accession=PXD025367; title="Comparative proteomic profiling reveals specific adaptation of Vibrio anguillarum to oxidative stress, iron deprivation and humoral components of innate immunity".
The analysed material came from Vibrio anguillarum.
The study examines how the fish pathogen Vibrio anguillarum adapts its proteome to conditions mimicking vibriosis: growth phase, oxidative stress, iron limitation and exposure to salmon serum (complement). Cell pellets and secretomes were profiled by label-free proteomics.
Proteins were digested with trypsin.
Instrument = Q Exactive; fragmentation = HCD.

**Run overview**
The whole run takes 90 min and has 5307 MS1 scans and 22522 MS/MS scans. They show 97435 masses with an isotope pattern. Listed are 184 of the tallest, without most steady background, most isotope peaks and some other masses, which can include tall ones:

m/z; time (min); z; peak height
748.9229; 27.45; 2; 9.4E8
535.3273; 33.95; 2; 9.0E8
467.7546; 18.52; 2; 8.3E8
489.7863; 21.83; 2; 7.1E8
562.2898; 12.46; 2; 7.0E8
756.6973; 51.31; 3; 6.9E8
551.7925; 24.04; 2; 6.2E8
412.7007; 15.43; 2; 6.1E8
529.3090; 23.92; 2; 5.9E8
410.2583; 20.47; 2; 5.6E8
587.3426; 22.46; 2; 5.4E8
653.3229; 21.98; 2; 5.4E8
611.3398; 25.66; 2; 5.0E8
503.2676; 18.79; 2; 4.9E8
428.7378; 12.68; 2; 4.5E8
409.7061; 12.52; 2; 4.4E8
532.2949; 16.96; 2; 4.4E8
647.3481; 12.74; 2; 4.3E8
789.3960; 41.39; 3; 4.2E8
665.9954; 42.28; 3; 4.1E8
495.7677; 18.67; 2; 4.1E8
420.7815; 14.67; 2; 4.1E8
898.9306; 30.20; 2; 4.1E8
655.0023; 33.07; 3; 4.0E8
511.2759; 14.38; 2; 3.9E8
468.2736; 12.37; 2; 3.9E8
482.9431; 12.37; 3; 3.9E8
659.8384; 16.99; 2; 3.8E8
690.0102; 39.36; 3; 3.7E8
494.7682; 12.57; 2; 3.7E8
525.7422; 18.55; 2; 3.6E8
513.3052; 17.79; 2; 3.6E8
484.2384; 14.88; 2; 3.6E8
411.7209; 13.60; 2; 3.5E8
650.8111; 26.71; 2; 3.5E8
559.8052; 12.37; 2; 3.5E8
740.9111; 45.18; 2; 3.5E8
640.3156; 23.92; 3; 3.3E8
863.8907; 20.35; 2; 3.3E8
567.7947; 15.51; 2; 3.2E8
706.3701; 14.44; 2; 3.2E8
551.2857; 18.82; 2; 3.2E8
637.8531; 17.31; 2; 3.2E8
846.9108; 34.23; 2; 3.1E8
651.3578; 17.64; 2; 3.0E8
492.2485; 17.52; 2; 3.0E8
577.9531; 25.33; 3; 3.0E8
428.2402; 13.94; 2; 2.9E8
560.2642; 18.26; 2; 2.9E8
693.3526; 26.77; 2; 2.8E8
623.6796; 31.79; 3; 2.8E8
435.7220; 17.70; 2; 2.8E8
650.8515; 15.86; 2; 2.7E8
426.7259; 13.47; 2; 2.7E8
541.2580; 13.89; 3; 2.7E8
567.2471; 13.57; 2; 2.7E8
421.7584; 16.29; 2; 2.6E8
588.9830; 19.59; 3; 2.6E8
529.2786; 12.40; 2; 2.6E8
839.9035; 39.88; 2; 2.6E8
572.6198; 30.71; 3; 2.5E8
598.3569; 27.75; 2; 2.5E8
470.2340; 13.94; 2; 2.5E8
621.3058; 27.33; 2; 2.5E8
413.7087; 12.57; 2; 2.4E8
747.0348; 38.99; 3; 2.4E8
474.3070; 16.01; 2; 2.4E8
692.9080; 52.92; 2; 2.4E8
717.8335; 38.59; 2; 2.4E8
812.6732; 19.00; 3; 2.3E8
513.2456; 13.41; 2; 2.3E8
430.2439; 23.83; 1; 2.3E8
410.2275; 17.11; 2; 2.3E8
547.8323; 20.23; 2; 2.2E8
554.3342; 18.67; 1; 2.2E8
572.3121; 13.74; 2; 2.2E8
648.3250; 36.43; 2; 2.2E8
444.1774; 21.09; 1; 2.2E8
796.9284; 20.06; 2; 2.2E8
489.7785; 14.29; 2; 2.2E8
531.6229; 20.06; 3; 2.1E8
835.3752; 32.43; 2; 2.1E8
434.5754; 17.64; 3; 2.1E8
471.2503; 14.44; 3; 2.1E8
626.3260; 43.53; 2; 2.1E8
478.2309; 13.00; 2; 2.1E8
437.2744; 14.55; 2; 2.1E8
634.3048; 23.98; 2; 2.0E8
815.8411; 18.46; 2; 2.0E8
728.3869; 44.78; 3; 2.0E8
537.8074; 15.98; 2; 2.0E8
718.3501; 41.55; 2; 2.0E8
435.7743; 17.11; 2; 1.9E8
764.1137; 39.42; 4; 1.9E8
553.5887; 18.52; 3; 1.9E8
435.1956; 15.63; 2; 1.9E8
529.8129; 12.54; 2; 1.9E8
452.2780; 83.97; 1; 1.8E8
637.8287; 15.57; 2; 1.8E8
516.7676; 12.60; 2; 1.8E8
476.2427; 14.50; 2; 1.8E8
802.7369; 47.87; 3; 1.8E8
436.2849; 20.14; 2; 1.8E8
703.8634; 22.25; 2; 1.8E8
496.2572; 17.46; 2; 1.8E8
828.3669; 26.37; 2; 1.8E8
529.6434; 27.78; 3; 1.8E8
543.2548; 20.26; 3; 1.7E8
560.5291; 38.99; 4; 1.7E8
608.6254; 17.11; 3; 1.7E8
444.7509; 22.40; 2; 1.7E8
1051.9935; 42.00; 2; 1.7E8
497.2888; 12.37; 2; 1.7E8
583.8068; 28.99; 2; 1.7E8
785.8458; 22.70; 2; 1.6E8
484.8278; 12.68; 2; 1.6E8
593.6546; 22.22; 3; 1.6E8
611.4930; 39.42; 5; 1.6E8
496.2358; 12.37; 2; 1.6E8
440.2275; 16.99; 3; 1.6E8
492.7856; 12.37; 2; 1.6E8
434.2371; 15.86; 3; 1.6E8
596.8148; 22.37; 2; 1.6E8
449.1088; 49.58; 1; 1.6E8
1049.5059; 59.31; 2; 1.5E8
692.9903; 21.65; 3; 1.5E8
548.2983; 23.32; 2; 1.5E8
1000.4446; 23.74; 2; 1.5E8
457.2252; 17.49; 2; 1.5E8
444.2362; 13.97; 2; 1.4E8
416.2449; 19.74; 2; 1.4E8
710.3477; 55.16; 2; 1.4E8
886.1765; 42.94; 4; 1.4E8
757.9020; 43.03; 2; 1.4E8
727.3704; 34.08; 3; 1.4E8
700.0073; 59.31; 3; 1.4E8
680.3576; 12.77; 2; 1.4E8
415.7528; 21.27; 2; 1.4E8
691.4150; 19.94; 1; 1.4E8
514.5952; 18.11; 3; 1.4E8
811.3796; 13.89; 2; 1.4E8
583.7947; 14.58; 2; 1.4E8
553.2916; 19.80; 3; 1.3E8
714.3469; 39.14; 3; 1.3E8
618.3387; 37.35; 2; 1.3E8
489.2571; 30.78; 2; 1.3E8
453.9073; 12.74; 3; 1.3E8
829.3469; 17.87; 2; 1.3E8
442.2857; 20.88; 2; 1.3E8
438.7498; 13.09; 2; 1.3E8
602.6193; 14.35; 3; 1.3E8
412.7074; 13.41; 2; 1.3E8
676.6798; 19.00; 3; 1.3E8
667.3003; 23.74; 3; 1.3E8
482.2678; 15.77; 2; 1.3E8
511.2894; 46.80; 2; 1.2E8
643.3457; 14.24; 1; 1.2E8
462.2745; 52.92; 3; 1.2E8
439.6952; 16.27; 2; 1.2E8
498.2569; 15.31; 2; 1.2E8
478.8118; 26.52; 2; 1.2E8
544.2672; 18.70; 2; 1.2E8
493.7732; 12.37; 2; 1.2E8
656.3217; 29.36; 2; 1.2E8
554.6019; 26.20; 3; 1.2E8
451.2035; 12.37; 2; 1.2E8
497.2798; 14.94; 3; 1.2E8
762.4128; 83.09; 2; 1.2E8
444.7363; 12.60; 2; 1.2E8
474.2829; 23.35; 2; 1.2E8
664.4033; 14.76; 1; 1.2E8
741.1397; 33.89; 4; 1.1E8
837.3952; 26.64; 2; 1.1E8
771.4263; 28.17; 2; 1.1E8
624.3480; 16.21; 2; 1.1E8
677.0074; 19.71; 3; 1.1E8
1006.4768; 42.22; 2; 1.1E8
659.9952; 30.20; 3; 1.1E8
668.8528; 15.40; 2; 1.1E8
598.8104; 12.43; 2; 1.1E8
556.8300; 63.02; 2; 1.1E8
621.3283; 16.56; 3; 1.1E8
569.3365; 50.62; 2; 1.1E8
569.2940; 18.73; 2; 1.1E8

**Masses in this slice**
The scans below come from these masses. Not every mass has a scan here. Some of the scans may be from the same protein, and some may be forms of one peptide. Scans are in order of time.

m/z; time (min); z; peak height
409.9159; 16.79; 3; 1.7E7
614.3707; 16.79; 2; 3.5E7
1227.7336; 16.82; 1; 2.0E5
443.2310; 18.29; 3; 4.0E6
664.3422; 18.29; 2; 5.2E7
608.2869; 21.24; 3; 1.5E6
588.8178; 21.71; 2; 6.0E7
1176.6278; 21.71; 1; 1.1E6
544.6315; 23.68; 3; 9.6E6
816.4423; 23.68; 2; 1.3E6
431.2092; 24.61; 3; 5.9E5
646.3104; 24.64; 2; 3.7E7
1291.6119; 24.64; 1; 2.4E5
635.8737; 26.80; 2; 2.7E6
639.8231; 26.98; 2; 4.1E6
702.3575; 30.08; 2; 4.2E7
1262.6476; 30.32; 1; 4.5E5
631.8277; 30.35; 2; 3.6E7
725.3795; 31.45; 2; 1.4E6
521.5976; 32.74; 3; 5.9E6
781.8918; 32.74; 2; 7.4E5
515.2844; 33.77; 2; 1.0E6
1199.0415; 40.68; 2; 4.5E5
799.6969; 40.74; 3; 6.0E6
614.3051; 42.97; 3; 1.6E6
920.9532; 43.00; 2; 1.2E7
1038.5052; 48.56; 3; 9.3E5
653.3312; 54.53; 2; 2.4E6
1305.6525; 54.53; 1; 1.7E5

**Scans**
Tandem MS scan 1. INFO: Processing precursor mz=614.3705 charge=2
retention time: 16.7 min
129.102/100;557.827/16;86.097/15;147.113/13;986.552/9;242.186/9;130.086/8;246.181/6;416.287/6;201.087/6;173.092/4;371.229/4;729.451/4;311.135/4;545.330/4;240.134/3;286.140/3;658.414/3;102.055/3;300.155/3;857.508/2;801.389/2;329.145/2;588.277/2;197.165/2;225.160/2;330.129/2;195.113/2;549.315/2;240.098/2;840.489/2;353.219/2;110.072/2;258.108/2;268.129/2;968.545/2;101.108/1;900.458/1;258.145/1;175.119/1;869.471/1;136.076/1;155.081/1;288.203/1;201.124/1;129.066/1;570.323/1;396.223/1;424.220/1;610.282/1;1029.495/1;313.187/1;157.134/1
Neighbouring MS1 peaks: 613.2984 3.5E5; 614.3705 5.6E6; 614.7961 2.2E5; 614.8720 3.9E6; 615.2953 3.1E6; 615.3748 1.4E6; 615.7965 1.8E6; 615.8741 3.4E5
Fragment assignments: 147.11 y1 +K, 246.18 y2 +V, 416.29 y4 +GL, 545.33 y5 +E, 658.41 y6 +I, 729.45 y7 +A, 857.51 y8 +Q, 986.55 y9 +E, 557.83 y10^2 +K, 242.19 b2 +IK, 371.23 b3 +E, 570.32 b5 +QA, 869.47 b8 +IEG, 129.10 y1-H2O, 130.09 y1-NH3, 840.49 y8-NH3, 968.55 y9-H2O, 549.32 y10-NH3^2, 225.16 b2-NH3, 353.22 b3-H2O, 240.10 int. EQ-H2O, 240.13 int. KE-H2O, 258.11 int. EQ, 258.15 int. KE, 300.16 int. IEG, 311.14 int. EQA-H2O, 313.19 int. QAI, 329.15 int. EQA, 86.10 imm L/I, 101.11 imm K, 102.06 imm E
Rank 1: IKEQAIEGLVK
Match probability: 0.99
Source protein: Trigger factor (tig, A0A191W2Z4)

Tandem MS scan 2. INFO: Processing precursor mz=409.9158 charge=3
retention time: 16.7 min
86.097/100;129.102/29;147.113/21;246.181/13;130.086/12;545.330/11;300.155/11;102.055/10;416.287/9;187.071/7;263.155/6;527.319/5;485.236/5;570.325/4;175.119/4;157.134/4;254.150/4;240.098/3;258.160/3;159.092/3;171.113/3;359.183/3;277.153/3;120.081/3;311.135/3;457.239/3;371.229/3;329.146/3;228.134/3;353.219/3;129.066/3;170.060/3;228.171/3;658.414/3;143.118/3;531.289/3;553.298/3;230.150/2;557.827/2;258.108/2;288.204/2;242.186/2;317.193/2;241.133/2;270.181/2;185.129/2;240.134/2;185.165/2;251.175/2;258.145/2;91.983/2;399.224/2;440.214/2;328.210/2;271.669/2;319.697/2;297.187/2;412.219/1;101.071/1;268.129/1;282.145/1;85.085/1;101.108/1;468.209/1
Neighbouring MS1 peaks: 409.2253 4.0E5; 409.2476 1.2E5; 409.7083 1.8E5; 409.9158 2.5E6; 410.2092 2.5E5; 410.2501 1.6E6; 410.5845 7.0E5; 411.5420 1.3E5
Same neutral mass as scan 1, in a different charge state and at about the same time. The peaks in common include scan 1's b3, b5, y1, y2, y4, y5, y6 and y10^2.
Fragment assignments: 147.11 y1 +K, 246.18 y2 +V, 416.29 y4 +GL, 545.33 y5 +E, 658.41 y6 +I, 557.83 y10^2, 242.19 b2 +IK, 371.23 b3 +E, 570.33 b5 +QA, 129.10 y1-H2O, 130.09 y1-NH3, 228.17 y2-H2O, 527.32 y5-H2O, 353.22 b3-H2O, 553.30 b5-NH3, 277.15 b5-NH3^2, 143.12 int. GL-CO, 157.13 int. AI-CO, 171.11 int. GL, 185.13 int. AI, 187.07 int. EG, 230.15 int. KE-CO, 240.10 int. EQ-H2O, 240.13 int. KE-H2O, 258.11 int. EQ, 258.15 int. KE, 270.18 int. GLV, 282.15 int. IEG-H2O, 300.16 int. IEG, 311.14 int. EQA-H2O, 329.15 int. EQA, 399.22 int. EGLV, 457.24 int. KEQA, 86.10 imm L/I, 101.07 imm Q, 101.11 imm K, 102.06 imm E
Rank 1: IKEQAIEGLVK
Match probability: 0.99
Source protein: Trigger factor (tig, A0A191W2Z4)

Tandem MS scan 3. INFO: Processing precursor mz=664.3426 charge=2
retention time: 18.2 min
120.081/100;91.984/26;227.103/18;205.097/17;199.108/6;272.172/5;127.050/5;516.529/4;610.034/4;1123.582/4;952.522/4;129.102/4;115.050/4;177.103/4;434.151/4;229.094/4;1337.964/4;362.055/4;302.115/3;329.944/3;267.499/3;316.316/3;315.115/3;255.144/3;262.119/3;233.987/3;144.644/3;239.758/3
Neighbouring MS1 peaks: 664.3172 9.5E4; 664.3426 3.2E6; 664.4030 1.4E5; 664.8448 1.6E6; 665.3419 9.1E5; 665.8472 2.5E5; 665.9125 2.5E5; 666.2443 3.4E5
Fragment assignments: 272.17 y2 +PR, 952.52 y9, 1123.58 y11 +GN, 205.10 b2 +FG, 262.12 b3 +G, 255.14 y2-NH3, 177.10 a2, 115.05 int. GG, 199.11 int. PE-CO, 227.10 int. PE, 229.09 int. GGN, 120.08 imm F
Rank 1: FGGNPEAAAQLPR
Match probability: 0.90
Source protein: Trigger factor (tig, A0A191W2Z4)

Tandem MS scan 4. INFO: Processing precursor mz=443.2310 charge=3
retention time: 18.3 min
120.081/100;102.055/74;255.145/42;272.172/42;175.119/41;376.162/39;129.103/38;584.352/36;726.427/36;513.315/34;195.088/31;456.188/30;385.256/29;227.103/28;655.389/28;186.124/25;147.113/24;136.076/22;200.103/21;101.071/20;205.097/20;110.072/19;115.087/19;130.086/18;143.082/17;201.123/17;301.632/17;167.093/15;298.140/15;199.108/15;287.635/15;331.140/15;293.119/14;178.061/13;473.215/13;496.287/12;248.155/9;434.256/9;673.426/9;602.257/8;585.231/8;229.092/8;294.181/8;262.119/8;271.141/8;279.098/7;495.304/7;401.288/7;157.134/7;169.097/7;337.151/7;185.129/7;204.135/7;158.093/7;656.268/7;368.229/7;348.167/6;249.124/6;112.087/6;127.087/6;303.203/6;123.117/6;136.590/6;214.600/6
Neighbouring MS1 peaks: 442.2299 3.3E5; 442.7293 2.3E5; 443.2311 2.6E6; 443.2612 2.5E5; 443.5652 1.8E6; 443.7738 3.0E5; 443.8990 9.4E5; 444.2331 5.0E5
Same neutral mass as scan 3, at another charge and at about the same time. Shared peaks include scan 3's b2, b3 and y2.
Fragment assignments: 175.12 y1 +R, 272.17 y2 +P, 136.59 y2^2, 385.26 y3 +L, 513.32 y4 +Q, 584.35 y5 +A, 655.39 y6 +A, 726.43 y7 +A, 205.10 b2 +FG, 262.12 b3 +G, 376.16 b4 +N, 473.22 b5 +P, 602.26 b6 +E, 158.09 y1-NH3, 255.15 y2-NH3, 368.23 y3-NH3, 495.30 y4-H2O, 496.29 y4-NH3, 456.19 b5-NH3, 585.23 b6-NH3, 656.27 b7-NH3, 348.17 a4, 115.09 int. AA-CO, 143.08 int. AA, 199.11 int. PE-CO, 200.10 int. AQ, 227.10 int. PE, 229.09 int. GGN, 271.14 int. AAQ, 298.14 int. PEA, 101.07 imm Q, 102.06 imm E, 112.09 imm R-NH3, 120.08 imm F
Rank 1: FGGNPEAAAQLPR
Match probability: 0.99
Source protein: Trigger factor (tig, A0A191W2Z4)

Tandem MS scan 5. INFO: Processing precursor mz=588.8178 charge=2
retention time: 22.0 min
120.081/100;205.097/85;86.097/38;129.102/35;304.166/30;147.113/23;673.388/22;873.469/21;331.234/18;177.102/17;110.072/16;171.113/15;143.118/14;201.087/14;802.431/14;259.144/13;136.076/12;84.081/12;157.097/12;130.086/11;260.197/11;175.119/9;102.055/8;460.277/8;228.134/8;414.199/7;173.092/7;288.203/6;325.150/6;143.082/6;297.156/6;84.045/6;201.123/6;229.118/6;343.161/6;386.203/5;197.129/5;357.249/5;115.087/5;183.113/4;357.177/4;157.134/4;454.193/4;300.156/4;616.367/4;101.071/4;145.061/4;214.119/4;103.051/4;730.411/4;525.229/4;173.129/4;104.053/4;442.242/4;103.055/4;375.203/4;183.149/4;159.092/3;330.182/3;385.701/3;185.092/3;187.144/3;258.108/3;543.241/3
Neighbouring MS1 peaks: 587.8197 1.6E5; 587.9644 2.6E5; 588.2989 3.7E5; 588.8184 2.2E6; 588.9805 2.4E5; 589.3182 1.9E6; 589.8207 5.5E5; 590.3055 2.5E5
Fragment assignments: 147.11 y1 +K, 260.20 y2 +L, 331.23 y3 +A, 460.28 y4 +E, 616.37 y6 +GV, 673.39 y7 +G, 802.43 y8 +E, 873.47 y9 +A, 205.10 b2 +FG, 304.17 b3 +V, 375.20 b4 +A, 129.10 y1-H2O, 130.09 y1-NH3, 177.10 a2, 143.12 int. VA-CO, 157.10 int. GV, 171.11 int. VA, 173.09 int. AE-CO, 201.09 int. AE, 201.12 int. VE-CO, 214.12 int. GGV, 228.13 int. GVA, 229.12 int. VE, 258.11 int. AEG, 300.16 int. VAE, 343.16 int. EGGV, 357.18 int. GVAE, 84.05 imm E-H2O, 84.08 imm K-NH3, 86.10 imm L/I, 102.06 imm E, 120.08 imm F
Rank 1: FGVAEGGVEALK
Match probability: 0.99
Source protein: Trigger factor (tig, A0A191W2Z4)

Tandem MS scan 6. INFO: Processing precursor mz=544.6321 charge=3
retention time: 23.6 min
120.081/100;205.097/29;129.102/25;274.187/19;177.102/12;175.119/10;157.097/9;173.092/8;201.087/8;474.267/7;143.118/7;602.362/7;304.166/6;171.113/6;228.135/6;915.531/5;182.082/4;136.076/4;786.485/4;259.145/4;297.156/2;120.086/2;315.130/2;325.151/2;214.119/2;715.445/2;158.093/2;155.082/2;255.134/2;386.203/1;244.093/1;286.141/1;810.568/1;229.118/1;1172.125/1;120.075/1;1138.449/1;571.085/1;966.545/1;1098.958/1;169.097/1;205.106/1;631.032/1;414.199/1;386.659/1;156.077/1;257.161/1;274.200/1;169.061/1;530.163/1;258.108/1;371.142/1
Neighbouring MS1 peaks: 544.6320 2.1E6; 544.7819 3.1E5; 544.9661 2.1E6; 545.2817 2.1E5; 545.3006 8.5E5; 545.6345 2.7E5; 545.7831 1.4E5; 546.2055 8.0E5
Against scan 5, this peptide measures about 455.25 Da heavier. Recurring here: scan 5's b2 and b3. Shifted by that mass: scan 5's y1 to 602.36 (y5 here), y2 to 715.45 (y6 here), y3 to 786.49 (y7 here), y4 to 915.53 (y8 here).
Fragment assignments: 175.12 y1 +R, 274.19 y2 +V, 474.27 y4 +AE, 602.36 y5 +K, 715.45 y6 +L, 786.49 y7 +A, 915.53 y8 +E, 205.10 b2 +FG, 304.17 b3 +V, 158.09 y1-NH3, 257.16 y2-NH3, 386.20 y3-NH3, 177.10 a2, 129.10 int. GV-CO, 143.12 int. VA-CO, 157.10 int. GV, 171.11 int. VA, 173.09 int. AE-CO, 201.09 int. AE, 214.12 int. GGV, 228.14 int. GVA, 229.12 int. VE, 244.09 int. EGG, 258.11 int. AEG, 286.14 int. GVE, 315.13 int. AEGG, 120.08 imm F
Rank 1: FGVAEGGVEALKAEVR
Match probability: 0.99
Source protein: Trigger factor (tig, A0A191W2Z4)

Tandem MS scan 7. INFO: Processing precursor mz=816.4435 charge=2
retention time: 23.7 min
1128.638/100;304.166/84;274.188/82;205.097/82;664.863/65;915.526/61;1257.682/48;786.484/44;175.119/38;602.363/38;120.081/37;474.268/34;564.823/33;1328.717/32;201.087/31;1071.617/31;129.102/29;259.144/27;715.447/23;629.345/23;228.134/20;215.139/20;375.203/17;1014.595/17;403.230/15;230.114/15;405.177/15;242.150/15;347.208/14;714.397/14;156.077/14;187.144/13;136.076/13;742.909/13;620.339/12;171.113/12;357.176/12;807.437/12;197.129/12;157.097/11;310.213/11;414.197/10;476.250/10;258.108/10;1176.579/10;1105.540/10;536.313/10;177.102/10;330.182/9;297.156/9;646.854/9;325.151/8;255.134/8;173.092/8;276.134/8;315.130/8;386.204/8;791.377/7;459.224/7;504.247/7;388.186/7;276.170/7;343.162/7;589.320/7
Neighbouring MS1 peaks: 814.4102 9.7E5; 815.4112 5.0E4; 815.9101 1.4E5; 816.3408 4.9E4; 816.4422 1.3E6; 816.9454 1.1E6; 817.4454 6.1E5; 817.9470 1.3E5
The same neutral mass as scan 6, in a different charge state and at about the same time. The peaks in common include that scan's b3, y1, y2, y4, y5, y6, y7 and y8.
Fragment assignments: 175.12 y1 +R, 274.19 y2 +V, 403.23 y3 +E, 474.27 y4 +A, 602.36 y5 +K, 715.45 y6 +L, 786.48 y7 +A, 915.53 y8 +E, 1014.60 y9 +V, 1071.62 y10 +G, 536.31 y10^2, 1128.64 y11 +G, 564.82 y11^2, 1257.68 y12 +E, 629.35 y12^2, 1328.72 y13 +A, 664.86 y13^2, 714.40 y14^2 +V, 742.91 y15^2 +G, 205.10 b2 +FG, 304.17 b3 +V, 375.20 b4 +A, 504.25 b5 +E, 386.20 y3-NH3, 620.34 y12-H2O^2, 177.10 a2, 276.17 a3, 347.21 a4, 476.25 a5, 807.44 precursor-H2O^2, 129.10 int. GV-CO, 157.10 int. GV, 171.11 int. VA, 173.09 int. AE-CO, 201.09 int. AE, 228.13 int. GVA, 258.11 int. AEG, 315.13 int. AEGG, 343.16 int. EGGV, 357.18 int. GVAE, 120.08 imm F
Rank 1: FGVAEGGVEALKAEVR
Match probability: 0.99
Source protein: Trigger factor (tig, A0A191W2Z4)
Another precursor seems to contribute: ITIQASGGLSDAEIEK, charge 2, m/z 816.43; its peaks: 215.14 b2, 589.32 y5, 791.38 y7, 1105.54 y11, 1176.58 y12

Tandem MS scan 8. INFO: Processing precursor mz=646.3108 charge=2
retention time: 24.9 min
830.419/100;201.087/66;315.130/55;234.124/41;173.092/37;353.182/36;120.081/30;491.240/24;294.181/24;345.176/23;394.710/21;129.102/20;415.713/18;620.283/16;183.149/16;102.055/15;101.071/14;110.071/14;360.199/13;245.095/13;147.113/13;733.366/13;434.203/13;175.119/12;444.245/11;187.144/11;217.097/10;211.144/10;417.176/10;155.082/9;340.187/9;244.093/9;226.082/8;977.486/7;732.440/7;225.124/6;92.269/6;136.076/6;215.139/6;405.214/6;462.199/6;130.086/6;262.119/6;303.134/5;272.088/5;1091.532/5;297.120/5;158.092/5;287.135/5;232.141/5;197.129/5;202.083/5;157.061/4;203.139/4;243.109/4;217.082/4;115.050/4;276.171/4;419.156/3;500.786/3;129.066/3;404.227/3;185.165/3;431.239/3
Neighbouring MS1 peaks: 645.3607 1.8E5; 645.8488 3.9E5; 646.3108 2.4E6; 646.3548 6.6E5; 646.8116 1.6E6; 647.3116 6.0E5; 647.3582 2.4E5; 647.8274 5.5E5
Fragment assignments: 175.12 y1 +R, 232.14 y2 +G, 360.20 y4 +GA, 491.24 y5 +M, 620.28 y6 +E, 733.37 y7 +L, 830.42 y8 +P, 415.71 y8^2, 977.49 y9 +F, 1091.53 y10 +N, 201.09 b2 +AE, 315.13 b3 +N, 462.20 b4 +F, 158.09 y1-NH3, 297.12 b3-H2O, 173.09 a2, 287.14 a3, 434.20 a4, 101.07 int. GA-CO, 129.07 int. GA, 183.15 int. PL-CO, 211.14 int. PL, 226.08 int. EN-H2O, 234.12 int. NF-CO, 244.09 int. EN, 262.12 int. NF, 340.19 int. PLE, 102.06 imm E, 120.08 imm F
Rank 1: AENFPLEMGAGR
Match probability: 0.99
Source protein: Trigger factor (tig, A0A191W2Z4)

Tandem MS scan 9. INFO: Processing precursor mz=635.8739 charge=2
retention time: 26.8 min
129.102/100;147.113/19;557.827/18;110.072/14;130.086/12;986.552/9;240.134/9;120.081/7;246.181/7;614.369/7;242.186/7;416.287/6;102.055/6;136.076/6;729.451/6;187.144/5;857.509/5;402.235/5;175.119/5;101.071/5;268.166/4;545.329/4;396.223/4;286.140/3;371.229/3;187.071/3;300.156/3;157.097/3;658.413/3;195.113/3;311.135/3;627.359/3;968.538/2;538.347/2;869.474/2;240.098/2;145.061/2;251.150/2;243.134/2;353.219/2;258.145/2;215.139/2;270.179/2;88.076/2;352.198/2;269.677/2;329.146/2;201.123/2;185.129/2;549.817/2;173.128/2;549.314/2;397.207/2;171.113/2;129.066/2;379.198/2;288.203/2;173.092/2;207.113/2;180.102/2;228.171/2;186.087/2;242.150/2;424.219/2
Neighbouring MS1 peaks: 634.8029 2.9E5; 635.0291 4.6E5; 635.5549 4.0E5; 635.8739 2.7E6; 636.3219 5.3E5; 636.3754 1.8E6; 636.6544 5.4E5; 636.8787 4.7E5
Relative to scan 1, this peptide measures about 43.01 Da heavier. The peaks in common include that scan's y2, y4, y5, y6, y7, y8, y9 and y10^2.
Fragment assignments: 147.11 y1 +K, 246.18 y2 +V, 416.29 y4 +GL, 545.33 y5 +E, 658.41 y6 +I, 729.45 y7 +A, 857.51 y8 +Q, 986.55 y9 +E, 557.83 y10^2 +K, 157.10 b1 +(+43.01)-I, 130.09 y1-NH3, 228.17 y2-H2O, 968.54 y9-H2O, 549.31 y10-NH3^2, 268.17 b2-NH3, 396.22 b3-H2O, 397.21 b3-NH3, 129.10 a1, 627.36 precursor-NH3^2, 171.11 int. GL, 185.13 int. AI, 187.07 int. EG, 215.14 int. IE-CO, 240.13 int. KE-H2O, 243.13 int. IE, 258.15 int. KE, 270.18 int. GLV, 300.16 int. IEG, 311.14 int. EQA-H2O, 329.15 int. EQA, 101.07 imm Q, 102.06 imm E, 549.82 y10-NH3^2 isotope
Rank 1: (+43.01)-IKEQAIEGLVK
Match probability: 0.90
Source protein: Trigger factor (tig, A0A191W2Z4)

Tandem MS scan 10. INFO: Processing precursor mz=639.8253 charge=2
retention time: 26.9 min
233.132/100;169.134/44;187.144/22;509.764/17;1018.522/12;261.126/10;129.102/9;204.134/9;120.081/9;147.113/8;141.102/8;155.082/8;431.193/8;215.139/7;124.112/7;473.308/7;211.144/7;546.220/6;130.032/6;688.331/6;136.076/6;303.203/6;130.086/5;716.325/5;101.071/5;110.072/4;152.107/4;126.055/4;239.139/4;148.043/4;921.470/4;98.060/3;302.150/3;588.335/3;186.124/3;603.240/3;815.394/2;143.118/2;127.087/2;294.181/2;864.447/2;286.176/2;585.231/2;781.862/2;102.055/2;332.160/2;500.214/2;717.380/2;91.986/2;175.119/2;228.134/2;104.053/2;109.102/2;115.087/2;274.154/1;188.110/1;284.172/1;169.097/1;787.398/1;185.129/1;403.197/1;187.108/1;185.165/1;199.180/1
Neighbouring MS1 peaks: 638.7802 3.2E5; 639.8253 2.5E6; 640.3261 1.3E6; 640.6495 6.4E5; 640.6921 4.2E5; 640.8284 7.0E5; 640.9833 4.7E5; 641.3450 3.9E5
Fragment assignments: 147.11 y1 +K, 204.13 y2 +G, 303.20 y3 +V, 473.31 y5 +GI, 588.34 y6 +D, 717.38 y7 +E, 864.45 y8 +F, 921.47 y9 +G, 1018.52 y10 +P, 509.76 y10^2, 261.13 b2 +M(+15.99)I, 129.10 y1-H2O, 130.09 y1-NH3, 186.12 y2-H2O, 187.11 y2-NH3, 286.18 y3-NH3, 294.18 b3-CH4SO, 233.13 a2, 127.09 int. PG-CO, 155.08 int. PG, 211.14 int. IP, 302.15 int. PGF, 431.19 int. PGFE, 546.22 int. PGFED, 603.24 int. PGFEDG, 102.06 imm E, 104.05 imm M, 120.08 imm F
Rank 1: M(+15.99)IPGFEDGIVGK
Match probability: 0.99
Source protein: Trigger factor (tig, A0A191W2Z4)

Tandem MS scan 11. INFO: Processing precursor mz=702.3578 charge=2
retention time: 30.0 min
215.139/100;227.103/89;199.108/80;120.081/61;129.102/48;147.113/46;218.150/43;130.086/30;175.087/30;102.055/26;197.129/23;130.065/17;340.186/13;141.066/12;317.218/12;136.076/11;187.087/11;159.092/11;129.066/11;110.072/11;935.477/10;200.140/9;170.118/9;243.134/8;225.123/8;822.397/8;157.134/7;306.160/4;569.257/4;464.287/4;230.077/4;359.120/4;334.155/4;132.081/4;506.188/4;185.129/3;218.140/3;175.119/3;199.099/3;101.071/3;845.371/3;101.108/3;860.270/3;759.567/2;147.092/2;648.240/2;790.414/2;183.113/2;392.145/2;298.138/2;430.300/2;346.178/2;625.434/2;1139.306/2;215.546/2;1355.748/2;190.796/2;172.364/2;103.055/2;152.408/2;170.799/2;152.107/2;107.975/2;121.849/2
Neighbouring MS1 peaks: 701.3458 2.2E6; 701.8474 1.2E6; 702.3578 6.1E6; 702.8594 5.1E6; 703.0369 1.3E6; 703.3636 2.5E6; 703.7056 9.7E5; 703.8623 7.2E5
Fragment assignments: 147.11 y1 +K, 218.15 y2 +A, 317.22 y3 +V, 464.29 y4 +F, 822.40 y7 +NDE, 935.48 y8 +L, 243.13 b2 +EL, 340.19 b3 +P, 129.10 y1-H2O, 130.09 y1-NH3, 200.14 y2-H2O, 225.12 b2-H2O, 102.06 a1, 215.14 a2, 199.11 int. PE-CO, 227.10 int. PE, 230.08 int. ND, 359.12 int. NDE, 392.15 int. DEF, 506.19 int. NDEF, 569.26 int. PELND, 101.11 imm K, 120.08 imm F
Rank 1: ELPELNDEFVAK
Match probability: 0.99
Source protein: Trigger factor (tig, A0A191W2Z4)

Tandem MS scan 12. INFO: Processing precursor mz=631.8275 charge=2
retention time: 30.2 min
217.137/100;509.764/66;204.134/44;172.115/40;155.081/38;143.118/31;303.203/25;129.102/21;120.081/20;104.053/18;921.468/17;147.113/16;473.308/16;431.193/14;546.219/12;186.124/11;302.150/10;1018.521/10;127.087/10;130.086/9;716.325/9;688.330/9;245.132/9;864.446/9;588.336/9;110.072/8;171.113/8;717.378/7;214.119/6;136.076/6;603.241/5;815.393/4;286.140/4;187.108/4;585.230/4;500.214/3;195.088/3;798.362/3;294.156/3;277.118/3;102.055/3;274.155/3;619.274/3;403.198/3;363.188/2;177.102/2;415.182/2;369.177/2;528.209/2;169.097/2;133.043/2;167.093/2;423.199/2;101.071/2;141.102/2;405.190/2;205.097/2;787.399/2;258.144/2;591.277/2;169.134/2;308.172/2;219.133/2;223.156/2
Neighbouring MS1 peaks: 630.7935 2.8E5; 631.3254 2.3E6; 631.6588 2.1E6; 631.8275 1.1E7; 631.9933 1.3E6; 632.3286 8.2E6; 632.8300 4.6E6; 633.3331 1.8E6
Relative to scan 10, the neutral mass is about 16.00 Da lighter. Shared peaks include scan 10's y3, y5, y6, y7, y8, y9, y10 and y10^2. Shifted by that mass: that scan's b2 to 245.13.
Fragment assignments: 147.11 y1 +K, 204.13 y2 +G, 303.20 y3 +V, 473.31 y5 +GI, 588.34 y6 +D, 717.38 y7 +E, 864.45 y8 +F, 921.47 y9 +G, 1018.52 y10 +P, 509.76 y10^2, 245.13 b2 +MI, 129.10 y1-H2O, 130.09 y1-NH3, 186.12 y2-H2O, 187.11 y2-NH3, 217.14 a2, 127.09 int. PG-CO, 143.12 int. GI-CO, 155.08 int. PG, 171.11 int. GI, 177.10 int. GF-CO, 205.10 int. GF, 277.12 int. FE, 286.14 int. DGI, 302.15 int. PGF, 415.18 int. EDGI, 431.19 int. PGFE, 546.22 int. PGFED, 603.24 int. PGFEDG, 102.06 imm E, 104.05 imm M, 120.08 imm F
Rank 1: MIPGFEDGIVGK
Match probability: 0.99
Source protein: Trigger factor (tig, A0A191W2Z4)

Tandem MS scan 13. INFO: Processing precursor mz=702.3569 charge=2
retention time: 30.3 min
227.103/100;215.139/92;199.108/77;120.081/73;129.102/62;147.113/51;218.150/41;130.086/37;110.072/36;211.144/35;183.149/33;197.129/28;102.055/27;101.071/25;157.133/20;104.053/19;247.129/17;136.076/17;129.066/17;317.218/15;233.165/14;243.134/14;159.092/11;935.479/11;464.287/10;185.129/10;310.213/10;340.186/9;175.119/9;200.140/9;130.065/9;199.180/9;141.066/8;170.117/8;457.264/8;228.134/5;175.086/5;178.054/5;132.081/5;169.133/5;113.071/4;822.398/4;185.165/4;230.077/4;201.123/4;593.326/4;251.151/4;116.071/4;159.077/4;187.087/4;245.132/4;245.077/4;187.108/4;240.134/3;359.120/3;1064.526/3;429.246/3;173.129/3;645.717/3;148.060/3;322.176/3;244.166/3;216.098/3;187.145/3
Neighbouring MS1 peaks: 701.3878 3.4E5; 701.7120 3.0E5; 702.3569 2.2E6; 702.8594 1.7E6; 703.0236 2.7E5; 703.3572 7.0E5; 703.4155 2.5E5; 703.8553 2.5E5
Same precursor as scan 11 and at about the same time. Shared peaks include scan 11's b2, b3, y1, y2, y3, y4, y7 and y8.
Fragment assignments: 147.11 y1 +K, 218.15 y2 +A, 317.22 y3 +V, 464.29 y4 +F, 593.33 y5 +E, 822.40 y7 +ND, 935.48 y8 +L, 1064.53 y9 +E, 243.13 b2 +EL, 340.19 b3 +P, 129.10 y1-H2O, 130.09 y1-NH3, 200.14 y2-H2O, 201.12 y2-NH3, 322.18 b3-H2O, 102.06 a1, 215.14 a2, 359.12 int. NDE, 120.08 imm F
Rank 1: ELPELNDEFVAK
Match probability: 0.99
Source protein: Trigger factor (tig, A0A191W2Z4)

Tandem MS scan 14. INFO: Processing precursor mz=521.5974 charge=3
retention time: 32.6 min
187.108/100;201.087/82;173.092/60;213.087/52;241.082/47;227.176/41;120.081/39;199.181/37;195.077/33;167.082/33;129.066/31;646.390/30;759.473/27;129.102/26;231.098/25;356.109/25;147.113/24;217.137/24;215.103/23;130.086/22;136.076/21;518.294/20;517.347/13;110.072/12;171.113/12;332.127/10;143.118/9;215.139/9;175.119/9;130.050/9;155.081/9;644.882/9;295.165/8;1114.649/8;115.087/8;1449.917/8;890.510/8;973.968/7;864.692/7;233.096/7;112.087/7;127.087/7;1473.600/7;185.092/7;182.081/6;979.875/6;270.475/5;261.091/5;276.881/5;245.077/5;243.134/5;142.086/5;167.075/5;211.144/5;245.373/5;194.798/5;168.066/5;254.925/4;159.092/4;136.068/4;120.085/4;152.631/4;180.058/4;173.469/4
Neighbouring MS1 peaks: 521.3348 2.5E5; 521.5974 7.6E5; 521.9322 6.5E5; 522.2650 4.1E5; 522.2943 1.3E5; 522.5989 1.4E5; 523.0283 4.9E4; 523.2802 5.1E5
Fragment assignments: 147.11 y1 +K, 517.35 y4 +TLR, 646.39 y5 +E, 759.47 y6 +L, 890.51 y7 +M, 129.10 y1-H2O, 130.09 y1-NH3, 241.08 b2-H2O, 356.11 b3-H2O, 231.10 a2, 112.09 imm R-NH3
Rank 1: EEDVAEMLETLRK
Match probability: 0.90
Source protein: Trigger factor (tig, A0A191W2Z4)

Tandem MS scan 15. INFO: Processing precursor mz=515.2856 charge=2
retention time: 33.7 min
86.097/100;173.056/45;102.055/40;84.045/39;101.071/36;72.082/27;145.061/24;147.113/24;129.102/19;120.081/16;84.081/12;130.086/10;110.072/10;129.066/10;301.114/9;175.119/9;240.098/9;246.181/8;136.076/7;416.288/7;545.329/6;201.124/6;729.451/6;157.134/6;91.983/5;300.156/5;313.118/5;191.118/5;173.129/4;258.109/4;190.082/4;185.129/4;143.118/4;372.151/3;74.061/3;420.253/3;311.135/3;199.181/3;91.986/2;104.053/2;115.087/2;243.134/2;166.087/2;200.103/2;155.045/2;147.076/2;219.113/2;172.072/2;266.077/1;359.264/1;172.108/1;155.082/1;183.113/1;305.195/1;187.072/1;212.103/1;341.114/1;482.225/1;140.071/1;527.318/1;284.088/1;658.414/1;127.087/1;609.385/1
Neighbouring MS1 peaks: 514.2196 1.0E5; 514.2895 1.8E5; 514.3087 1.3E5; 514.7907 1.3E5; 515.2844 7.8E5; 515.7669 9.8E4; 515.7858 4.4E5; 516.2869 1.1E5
Against scan 9, the neutral mass is about 241.18 Da lighter. The peaks in common include scan 9's y1, y2, y4, y5, y6 and y7.
Fragment assignments: 147.11 y1 +K, 246.18 y2 +V, 359.26 y3 +L, 416.29 y4 +G, 545.33 y5 +E, 658.41 y6 +I, 729.45 y7 +A, 173.06 b1 +(+43.01)-E, 301.11 b2 +Q, 372.15 b3 +A, 129.10 y1-H2O, 130.09 y1-NH3, 527.32 y5-H2O, 420.25 y8-H2O^2, 284.09 b2-NH3, 145.06 a1, 157.13 int. AI-CO, 172.11 int. QA-CO, 185.13 int. AI, 187.07 int. EG, 200.10 int. QA, 243.13 int. IE, 300.16 int. IEG, 72.08 imm V, 84.05 imm E-H2O, 84.08 imm K-NH3, 86.10 imm L/I, 101.07 imm Q, 102.06 imm E
Rank 1: (+43.01)-EQAIEGLVK
Match probability: 0.90
Source protein: Trigger factor (tig, A0A191W2Z4)

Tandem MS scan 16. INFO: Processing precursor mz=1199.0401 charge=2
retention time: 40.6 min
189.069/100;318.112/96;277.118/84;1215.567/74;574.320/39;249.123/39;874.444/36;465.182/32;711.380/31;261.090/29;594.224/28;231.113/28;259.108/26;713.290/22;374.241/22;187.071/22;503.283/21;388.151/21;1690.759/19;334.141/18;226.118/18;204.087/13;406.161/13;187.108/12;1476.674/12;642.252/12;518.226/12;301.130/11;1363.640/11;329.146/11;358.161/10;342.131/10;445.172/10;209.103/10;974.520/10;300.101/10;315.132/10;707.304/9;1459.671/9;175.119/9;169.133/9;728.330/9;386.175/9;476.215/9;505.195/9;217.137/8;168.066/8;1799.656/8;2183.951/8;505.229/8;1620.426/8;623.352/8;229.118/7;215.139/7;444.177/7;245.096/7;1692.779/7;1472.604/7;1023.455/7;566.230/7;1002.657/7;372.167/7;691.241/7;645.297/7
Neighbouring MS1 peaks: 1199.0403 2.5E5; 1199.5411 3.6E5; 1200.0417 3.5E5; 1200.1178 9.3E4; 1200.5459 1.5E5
Fragment assignments: 374.24 y3 +NLK, 503.28 y4 +E, 574.32 y5 +A, 711.38 y6 +H, 874.44 y7 +Y, 1215.57 y10 +PED, 1476.67 y12 +NF, 1690.76 y14 +DV, 189.07 b2 +GM, 318.11 b3 +E, 465.18 b4 +F, 594.22 b5 +E, 707.30 b6 +I, 300.10 b3-H2O, 566.23 a5, 209.10 int. HA, 229.12 int. ID, 249.12 int. EF-CO, 259.11 int. EF-H2O, 261.09 int. ME, 277.12 int. EF, 301.13 int. YH, 315.13 int. AEN, 329.15 int. DVN, 342.13 int. PED, 358.16 int. EID, 372.17 int. YHA, 388.15 int. EFE-H2O, 406.16 int. EFE, 476.22 int. DVNF, 505.20 int. PEDY, 505.23 int. FEID, 642.25 int. PEDYH, 713.29 int. PEDYHA
Rank 1: GMEFEIDVNFPEDYHAENLK
Match probability: 0.99
Source protein: Trigger factor (tig, A0A191W2Z4)

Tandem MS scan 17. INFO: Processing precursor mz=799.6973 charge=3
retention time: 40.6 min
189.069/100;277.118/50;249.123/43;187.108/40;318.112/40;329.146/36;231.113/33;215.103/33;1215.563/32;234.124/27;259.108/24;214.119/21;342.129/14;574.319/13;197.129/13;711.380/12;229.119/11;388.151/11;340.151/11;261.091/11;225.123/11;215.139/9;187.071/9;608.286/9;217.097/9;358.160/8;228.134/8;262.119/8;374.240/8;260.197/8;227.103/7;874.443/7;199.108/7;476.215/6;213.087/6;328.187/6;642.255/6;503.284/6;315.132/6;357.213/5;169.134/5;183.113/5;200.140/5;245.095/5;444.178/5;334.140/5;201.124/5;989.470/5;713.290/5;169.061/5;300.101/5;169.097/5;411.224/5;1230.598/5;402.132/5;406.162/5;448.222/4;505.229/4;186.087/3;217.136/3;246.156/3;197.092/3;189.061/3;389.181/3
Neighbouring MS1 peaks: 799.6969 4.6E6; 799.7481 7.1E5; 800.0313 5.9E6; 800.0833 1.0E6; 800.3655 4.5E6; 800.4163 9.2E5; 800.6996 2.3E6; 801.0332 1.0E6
The same neutral mass as scan 16, in a different charge state and at about the same time. The peaks in common include scan 16's b2, b3, y3, y4, y5, y6, y7 and y10.
Fragment assignments: 260.20 y2 +LK, 374.24 y3 +N, 503.28 y4 +E, 574.32 y5 +A, 711.38 y6 +H, 874.44 y7 +Y, 989.47 y8 +D, 1215.56 y10 +PE, 608.29 y10^2, 189.07 b2 +GM, 318.11 b3 +E, 357.21 y3-NH3, 300.10 b3-H2O, 315.13 int. AEN, 328.19 int. IDV, 329.15 int. DVN, 340.15 int. EID-H2O, 342.13 int. PED, 358.16 int. EID, 388.15 int. EFE-H2O, 406.16 int. EFE, 476.22 int. DVNF, 505.23 int. FEID, 642.26 int. PEDYH, 713.29 int. PEDYHA
Rank 1: GMEFEIDVNFPEDYHAENLK
Match probability: 0.99
Source protein: Trigger factor (tig, A0A191W2Z4)

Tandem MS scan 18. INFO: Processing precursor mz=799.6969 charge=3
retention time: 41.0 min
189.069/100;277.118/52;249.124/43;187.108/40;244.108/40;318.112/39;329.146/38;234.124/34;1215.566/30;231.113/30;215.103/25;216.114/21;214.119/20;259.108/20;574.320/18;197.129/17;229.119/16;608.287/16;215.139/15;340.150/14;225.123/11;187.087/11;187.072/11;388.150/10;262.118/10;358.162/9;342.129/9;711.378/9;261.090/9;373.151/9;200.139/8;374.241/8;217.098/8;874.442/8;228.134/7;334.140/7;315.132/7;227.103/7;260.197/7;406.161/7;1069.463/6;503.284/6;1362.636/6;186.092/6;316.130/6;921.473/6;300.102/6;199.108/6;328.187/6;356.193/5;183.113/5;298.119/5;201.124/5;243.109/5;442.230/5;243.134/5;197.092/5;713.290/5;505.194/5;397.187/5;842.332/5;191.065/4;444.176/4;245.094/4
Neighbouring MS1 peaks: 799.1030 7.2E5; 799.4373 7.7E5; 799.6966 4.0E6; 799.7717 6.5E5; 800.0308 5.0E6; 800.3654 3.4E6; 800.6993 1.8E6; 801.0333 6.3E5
The same precursor as scan 17 and at about the same time. Shared peaks include scan 17's y2, y3, y4, y5, y6, y7, y10 and y10^2.
Fragment assignments: 260.20 y2 +LK, 374.24 y3 +N, 503.28 y4 +E, 574.32 y5 +A, 711.38 y6 +H, 356.19 y6^2, 874.44 y7 +Y, 1215.57 y10 +PED, 608.29 y10^2, 1362.64 y11 +F, 189.07 b2 +GM, 318.11 b3 +E, 300.10 b3-H2O, 315.13 int. AEN, 328.19 int. IDV, 329.15 int. DVN, 340.15 int. EID-H2O, 342.13 int. PED, 358.16 int. EID, 388.15 int. EFE-H2O, 406.16 int. EFE, 442.23 int. IDVN, 505.19 int. PEDY, 713.29 int. PEDYHA
Rank 1: GMEFEIDVNFPEDYHAENLK
Match probability: 0.99
Source protein: Trigger factor (tig, A0A191W2Z4)

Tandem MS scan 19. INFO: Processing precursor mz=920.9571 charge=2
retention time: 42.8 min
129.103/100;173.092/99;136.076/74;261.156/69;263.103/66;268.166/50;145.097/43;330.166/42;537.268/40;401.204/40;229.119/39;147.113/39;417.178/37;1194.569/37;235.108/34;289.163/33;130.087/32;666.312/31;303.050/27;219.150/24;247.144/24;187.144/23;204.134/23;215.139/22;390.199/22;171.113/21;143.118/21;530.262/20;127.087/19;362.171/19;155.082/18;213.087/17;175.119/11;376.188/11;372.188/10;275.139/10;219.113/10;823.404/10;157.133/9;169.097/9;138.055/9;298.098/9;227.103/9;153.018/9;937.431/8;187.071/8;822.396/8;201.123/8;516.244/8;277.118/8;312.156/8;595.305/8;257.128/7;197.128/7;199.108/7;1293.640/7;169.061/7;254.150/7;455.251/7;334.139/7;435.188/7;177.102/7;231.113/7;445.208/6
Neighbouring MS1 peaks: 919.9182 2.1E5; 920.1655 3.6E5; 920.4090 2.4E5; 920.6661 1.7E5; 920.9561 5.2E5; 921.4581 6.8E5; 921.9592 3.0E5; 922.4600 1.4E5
Fragment assignments: 147.11 y1 +K, 204.13 y2 +G, 261.16 y3 +G, 390.20 y4 +E, 537.27 y5 +F, 666.31 y6 +E, 822.40 y8 +GV, 937.43 y9 +D, 1194.57 y12 +GSI, 1293.64 y13 +V, 173.09 b2 +AT, 401.20 b4 +ID, 129.10 y1-H2O, 130.09 y1-NH3, 372.19 y4-H2O, 155.08 b2-H2O, 268.17 b3-H2O, 530.26 b5-H2O, 145.10 a2, 169.06 int. EG-H2O, 187.07 int. EG, 187.14 int. TI-CO, 197.13 int. TI-H2O, 201.12 int. SI, 215.14 int. TI, 219.15 int. FV-CO, 229.12 int. ID, 235.11 int. DF-CO, 247.14 int. FV, 263.10 int. DF, 277.12 int. EF, 312.16 int. TID-H2O, 330.17 int. TID, 334.14 int. FEG, 362.17 int. DFV, 376.19 int. IDF
Rank 1: ATIDFVGSIDGVEFEGGK
Match probability: 0.99
Source protein: Trigger factor (tig, A0A191W2Z4)

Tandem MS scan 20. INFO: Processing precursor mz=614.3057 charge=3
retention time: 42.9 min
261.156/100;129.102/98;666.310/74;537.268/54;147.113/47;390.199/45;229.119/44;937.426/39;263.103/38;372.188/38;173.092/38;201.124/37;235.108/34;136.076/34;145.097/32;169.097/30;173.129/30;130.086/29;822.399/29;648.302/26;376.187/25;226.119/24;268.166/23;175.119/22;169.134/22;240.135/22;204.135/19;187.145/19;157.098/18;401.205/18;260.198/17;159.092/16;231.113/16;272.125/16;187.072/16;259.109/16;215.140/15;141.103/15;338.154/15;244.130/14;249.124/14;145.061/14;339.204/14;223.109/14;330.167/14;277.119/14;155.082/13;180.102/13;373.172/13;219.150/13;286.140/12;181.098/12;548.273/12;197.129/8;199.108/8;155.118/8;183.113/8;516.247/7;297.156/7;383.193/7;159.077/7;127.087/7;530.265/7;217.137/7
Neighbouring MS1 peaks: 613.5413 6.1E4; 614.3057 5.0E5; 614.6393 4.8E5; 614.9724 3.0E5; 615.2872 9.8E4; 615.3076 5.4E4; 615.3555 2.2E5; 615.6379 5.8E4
The same neutral mass as scan 19, at another charge and at about the same time. Recurring here: that scan's y1, y2, y3, y4, y5, y6, y8 and y9.
Fragment assignments: 147.11 y1 +K, 204.14 y2 +G, 261.16 y3 +G, 390.20 y4 +E, 537.27 y5 +F, 666.31 y6 +E, 383.19 y7^2 +V, 822.40 y8 +G, 937.43 y9 +D, 173.09 b2 +AT, 401.21 b4 +ID, 548.27 b5 +F, 129.10 y1-H2O, 130.09 y1-NH3, 244.13 y3-NH3, 372.19 y4-H2O, 373.17 y4-NH3, 648.30 y6-H2O, 155.08 b2-H2O, 268.17 b3-H2O, 530.27 b5-H2O, 145.10 a2, 145.06 int. GS, 157.10 int. VG, 159.08 int. EG-CO, 173.13 int. SI-CO, 183.11 int. SI-H2O, 187.07 int. EG, 187.15 int. TI-CO, 197.13 int. TI-H2O, 201.12 int. SI, 215.14 int. TI, 229.12 int. ID, 235.11 int. DF-CO, 249.12 int. EF-CO, 259.11 int. EF-H2O, 263.10 int. DF, 272.13 int. DGV, 277.12 int. EF, 286.14 int. IDG, 330.17 int. TID, 376.19 int. IDF
Rank 1: ATIDFVGSIDGVEFEGGK
Match probability: 0.99
Source protein: Trigger factor (tig, A0A191W2Z4)

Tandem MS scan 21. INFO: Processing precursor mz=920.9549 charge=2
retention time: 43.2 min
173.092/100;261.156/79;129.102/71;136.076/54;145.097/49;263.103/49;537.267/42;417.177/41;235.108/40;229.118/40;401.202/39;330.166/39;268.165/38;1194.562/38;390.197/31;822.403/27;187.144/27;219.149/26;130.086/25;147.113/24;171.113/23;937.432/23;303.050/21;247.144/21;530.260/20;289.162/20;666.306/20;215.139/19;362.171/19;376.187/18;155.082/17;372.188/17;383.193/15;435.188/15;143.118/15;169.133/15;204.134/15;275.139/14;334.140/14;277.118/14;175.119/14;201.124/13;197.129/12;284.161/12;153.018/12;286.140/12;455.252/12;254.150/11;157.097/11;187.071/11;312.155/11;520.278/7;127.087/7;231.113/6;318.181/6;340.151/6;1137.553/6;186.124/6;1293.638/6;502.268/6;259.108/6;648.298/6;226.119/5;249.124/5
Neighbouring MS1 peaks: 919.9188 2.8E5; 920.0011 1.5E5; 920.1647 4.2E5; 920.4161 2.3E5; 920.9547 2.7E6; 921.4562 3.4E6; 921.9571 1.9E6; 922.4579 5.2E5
Same neutral mass as scan 20, in a different charge state and at about the same time. Shared peaks include that scan's y1, y2, y3, y4, y5, y6, y8 and y9.
Fragment assignments: 147.11 y1 +K, 204.13 y2 +G, 261.16 y3 +G, 390.20 y4 +E, 537.27 y5 +F, 666.31 y6 +E, 822.40 y8 +GV, 937.43 y9 +D, 1137.55 y11 +SI, 1194.56 y12 +G, 1293.64 y13 +V, 173.09 b2 +AT, 401.20 b4 +ID, 129.10 y1-H2O, 130.09 y1-NH3, 186.12 y2-H2O, 372.19 y4-H2O, 648.30 y6-H2O, 155.08 b2-H2O, 268.17 b3-H2O, 383.19 b4-H2O, 530.26 b5-H2O, 145.10 a2, 157.10 int. VG, 187.07 int. EG, 187.14 int. TI-CO, 197.13 int. TI-H2O, 201.12 int. SI, 215.14 int. TI, 219.15 int. FV-CO, 229.12 int. ID, 235.11 int. DF-CO, 247.14 int. FV, 249.12 int. EF-CO, 259.11 int. EF-H2O, 263.10 int. DF, 277.12 int. EF, 286.14 int. IDG, 312.16 int. TID-H2O, 330.17 int. TID, 334.14 int. FEG, 362.17 int. DFV, 376.19 int. IDF
Rank 1: ATIDFVGSIDGVEFEGGK
Match probability: 0.99
Source protein: Trigger factor (tig, A0A191W2Z4)

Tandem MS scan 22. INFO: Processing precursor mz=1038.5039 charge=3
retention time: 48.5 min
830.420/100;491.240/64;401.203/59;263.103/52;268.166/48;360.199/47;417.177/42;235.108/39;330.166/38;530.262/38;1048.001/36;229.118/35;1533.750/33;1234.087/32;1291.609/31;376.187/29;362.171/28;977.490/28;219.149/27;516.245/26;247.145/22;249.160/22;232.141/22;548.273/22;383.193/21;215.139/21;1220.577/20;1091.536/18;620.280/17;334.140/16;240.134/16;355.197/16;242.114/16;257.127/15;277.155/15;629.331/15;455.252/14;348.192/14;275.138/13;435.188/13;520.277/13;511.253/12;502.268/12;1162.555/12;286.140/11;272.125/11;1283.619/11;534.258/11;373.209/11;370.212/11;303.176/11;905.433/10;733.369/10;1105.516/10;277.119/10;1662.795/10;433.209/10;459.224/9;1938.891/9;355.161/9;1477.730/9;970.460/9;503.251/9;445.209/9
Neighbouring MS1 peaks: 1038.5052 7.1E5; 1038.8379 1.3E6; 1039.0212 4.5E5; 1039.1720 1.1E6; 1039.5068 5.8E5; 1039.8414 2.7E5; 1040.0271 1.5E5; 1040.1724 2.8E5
Relative to scan 19, the neutral mass is about 1272.59 Da heavier. The peaks in common include that scan's b4. Shifted by that mass: that scan's y3 to 1533.75 (y15 here), y4 to 1662.80 (y16 here), y6 to 1938.89 (y18 here).
Fragment assignments: 232.14 y2 +GR, 303.18 y3 +A, 360.20 y4 +G, 491.24 y5 +M, 620.28 y6 +E, 733.37 y7 +L, 830.42 y8 +P, 977.49 y9 +F, 1091.54 y10 +N, 1220.58 y11 +E, 1291.61 y12 +A, 1533.75 y15 +GGK, 1662.80 y16 +E, 905.43 y17^2 +F, 1938.89 y18 +E, 1048.00 y20^2 +GV, 1105.52 y21^2 +D, 1234.09 y24^2 +GSI, 1283.62 y25^2 +V, 401.20 b4, 548.27 b5 +F, 268.17 b3-H2O, 383.19 b4-H2O, 530.26 b5-H2O, 629.33 b6-H2O, 373.21 a4, 520.28 a5, 215.14 int. TI, 219.15 int. FV-CO, 229.12 int. ID, 235.11 int. DF-CO, 247.15 int. FV, 263.10 int. DF, 272.13 int. DGV, 277.12 int. EF, 286.14 int. IDG, 330.17 int. TID, 334.14 int. FEG, 362.17 int. DFV, 376.19 int. IDF, 433.21 int. GVEF
Rank 1: ATIDFVGSIDGVEFEGGKAENFPLEMGAGR
Match probability: 0.99
Source protein: Trigger factor (tig, A0A191W2Z4)

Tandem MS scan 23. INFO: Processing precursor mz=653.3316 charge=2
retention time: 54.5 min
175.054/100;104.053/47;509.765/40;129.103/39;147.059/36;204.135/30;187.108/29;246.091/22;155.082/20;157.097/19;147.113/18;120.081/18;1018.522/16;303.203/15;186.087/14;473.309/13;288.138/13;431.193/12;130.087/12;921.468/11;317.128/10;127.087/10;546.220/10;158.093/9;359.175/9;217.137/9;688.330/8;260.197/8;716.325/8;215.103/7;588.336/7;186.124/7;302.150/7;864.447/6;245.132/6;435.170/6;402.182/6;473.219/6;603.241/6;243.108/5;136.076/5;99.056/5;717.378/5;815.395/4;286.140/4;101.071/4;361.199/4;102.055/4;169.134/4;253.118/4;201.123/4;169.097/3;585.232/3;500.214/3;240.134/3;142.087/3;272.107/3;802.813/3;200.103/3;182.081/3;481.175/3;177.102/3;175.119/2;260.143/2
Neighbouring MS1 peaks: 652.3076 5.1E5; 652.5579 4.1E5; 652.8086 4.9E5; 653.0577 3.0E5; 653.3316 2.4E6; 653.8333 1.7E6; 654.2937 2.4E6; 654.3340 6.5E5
Compared with scan 12, this peptide measures about 43.01 Da heavier. The peaks in common include that scan's y3, y5, y6, y7, y8, y9, y10 and y10^2. Moved by the same mass: scan 12's b2 to 288.14.
Fragment assignments: 147.11 y1 +K, 204.14 y2 +G, 303.20 y3 +V, 473.31 y5 +GI, 588.34 y6 +D, 717.38 y7 +E, 864.45 y8 +F, 921.47 y9 +G, 1018.52 y10 +P, 509.77 y10^2, 175.05 b1 +(+43.01)-M, 288.14 b2 +I, 129.10 y1-H2O, 130.09 y1-NH3, 186.12 y2-H2O, 187.11 y2-NH3, 147.06 a1, 260.14 a2, 127.09 int. PG-CO, 155.08 int. PG, 157.10 int. VG, 286.14 int. DGI, 302.15 int. PGF, 431.19 int. PGFE, 546.22 int. PGFED, 603.24 int. PGFEDG, 102.06 imm E, 104.05 imm M, 120.08 imm F
Rank 1: (+43.01)-MIPGFEDGIVGK
Match probability: 0.90
Source protein: Trigger factor (tig, A0A191W2Z4)

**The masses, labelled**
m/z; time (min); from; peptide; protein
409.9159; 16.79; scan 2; IKEQAIEGLVK; tig
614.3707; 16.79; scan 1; IKEQAIEGLVK; tig
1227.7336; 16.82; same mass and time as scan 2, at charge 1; IKEQAIEGLVK; tig
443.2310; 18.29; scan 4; FGGNPEAAAQLPR; tig
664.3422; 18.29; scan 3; FGGNPEAAAQLPR; tig
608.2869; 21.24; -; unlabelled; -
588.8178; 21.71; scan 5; FGVAEGGVEALK; tig
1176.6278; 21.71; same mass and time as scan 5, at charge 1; FGVAEGGVEALK; tig
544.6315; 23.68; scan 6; FGVAEGGVEALKAEVR; tig
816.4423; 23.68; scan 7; FGVAEGGVEALKAEVR; tig
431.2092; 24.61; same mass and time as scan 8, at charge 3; AENFPLEMGAGR; tig
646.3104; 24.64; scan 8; AENFPLEMGAGR; tig
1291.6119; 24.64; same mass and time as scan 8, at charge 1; AENFPLEMGAGR; tig
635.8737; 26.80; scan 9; (+43.01)-IKEQAIEGLVK; tig
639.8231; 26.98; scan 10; M(+15.99)IPGFEDGIVGK; tig
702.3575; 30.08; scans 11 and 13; ELPELNDEFVAK; tig
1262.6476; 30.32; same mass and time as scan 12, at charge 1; MIPGFEDGIVGK; tig
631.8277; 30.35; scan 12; MIPGFEDGIVGK; tig
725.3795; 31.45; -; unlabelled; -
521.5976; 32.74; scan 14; EEDVAEMLETLRK; tig
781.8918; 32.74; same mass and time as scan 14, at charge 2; EEDVAEMLETLRK; tig
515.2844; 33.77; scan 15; (+43.01)-EQAIEGLVK; tig
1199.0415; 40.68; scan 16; GMEFEIDVNFPEDYHAENLK; tig
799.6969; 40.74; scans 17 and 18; GMEFEIDVNFPEDYHAENLK; tig
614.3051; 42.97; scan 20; ATIDFVGSIDGVEFEGGK; tig
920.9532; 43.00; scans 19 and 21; ATIDFVGSIDGVEFEGGK; tig
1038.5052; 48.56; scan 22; ATIDFVGSIDGVEFEGGKAENFPLEMGAGR; tig
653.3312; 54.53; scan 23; (+43.01)-MIPGFEDGIVGK; tig
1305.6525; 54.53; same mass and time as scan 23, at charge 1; (+43.01)-MIPGFEDGIVGK; tig

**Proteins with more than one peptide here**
- Scans 1, 2, 3, 4, 5, 6, 7, 8, 9, 10, 11, 12, 13, 14, 15, 16, 17, 18, 19, 20, 21, 22 and 23: 12 peptides of Trigger factor (tig, A0A191W2Z4). These scans cover residues 134-146, 164-205, 208-227, 244-271, 286-296 and 322-334 of its 433 residues.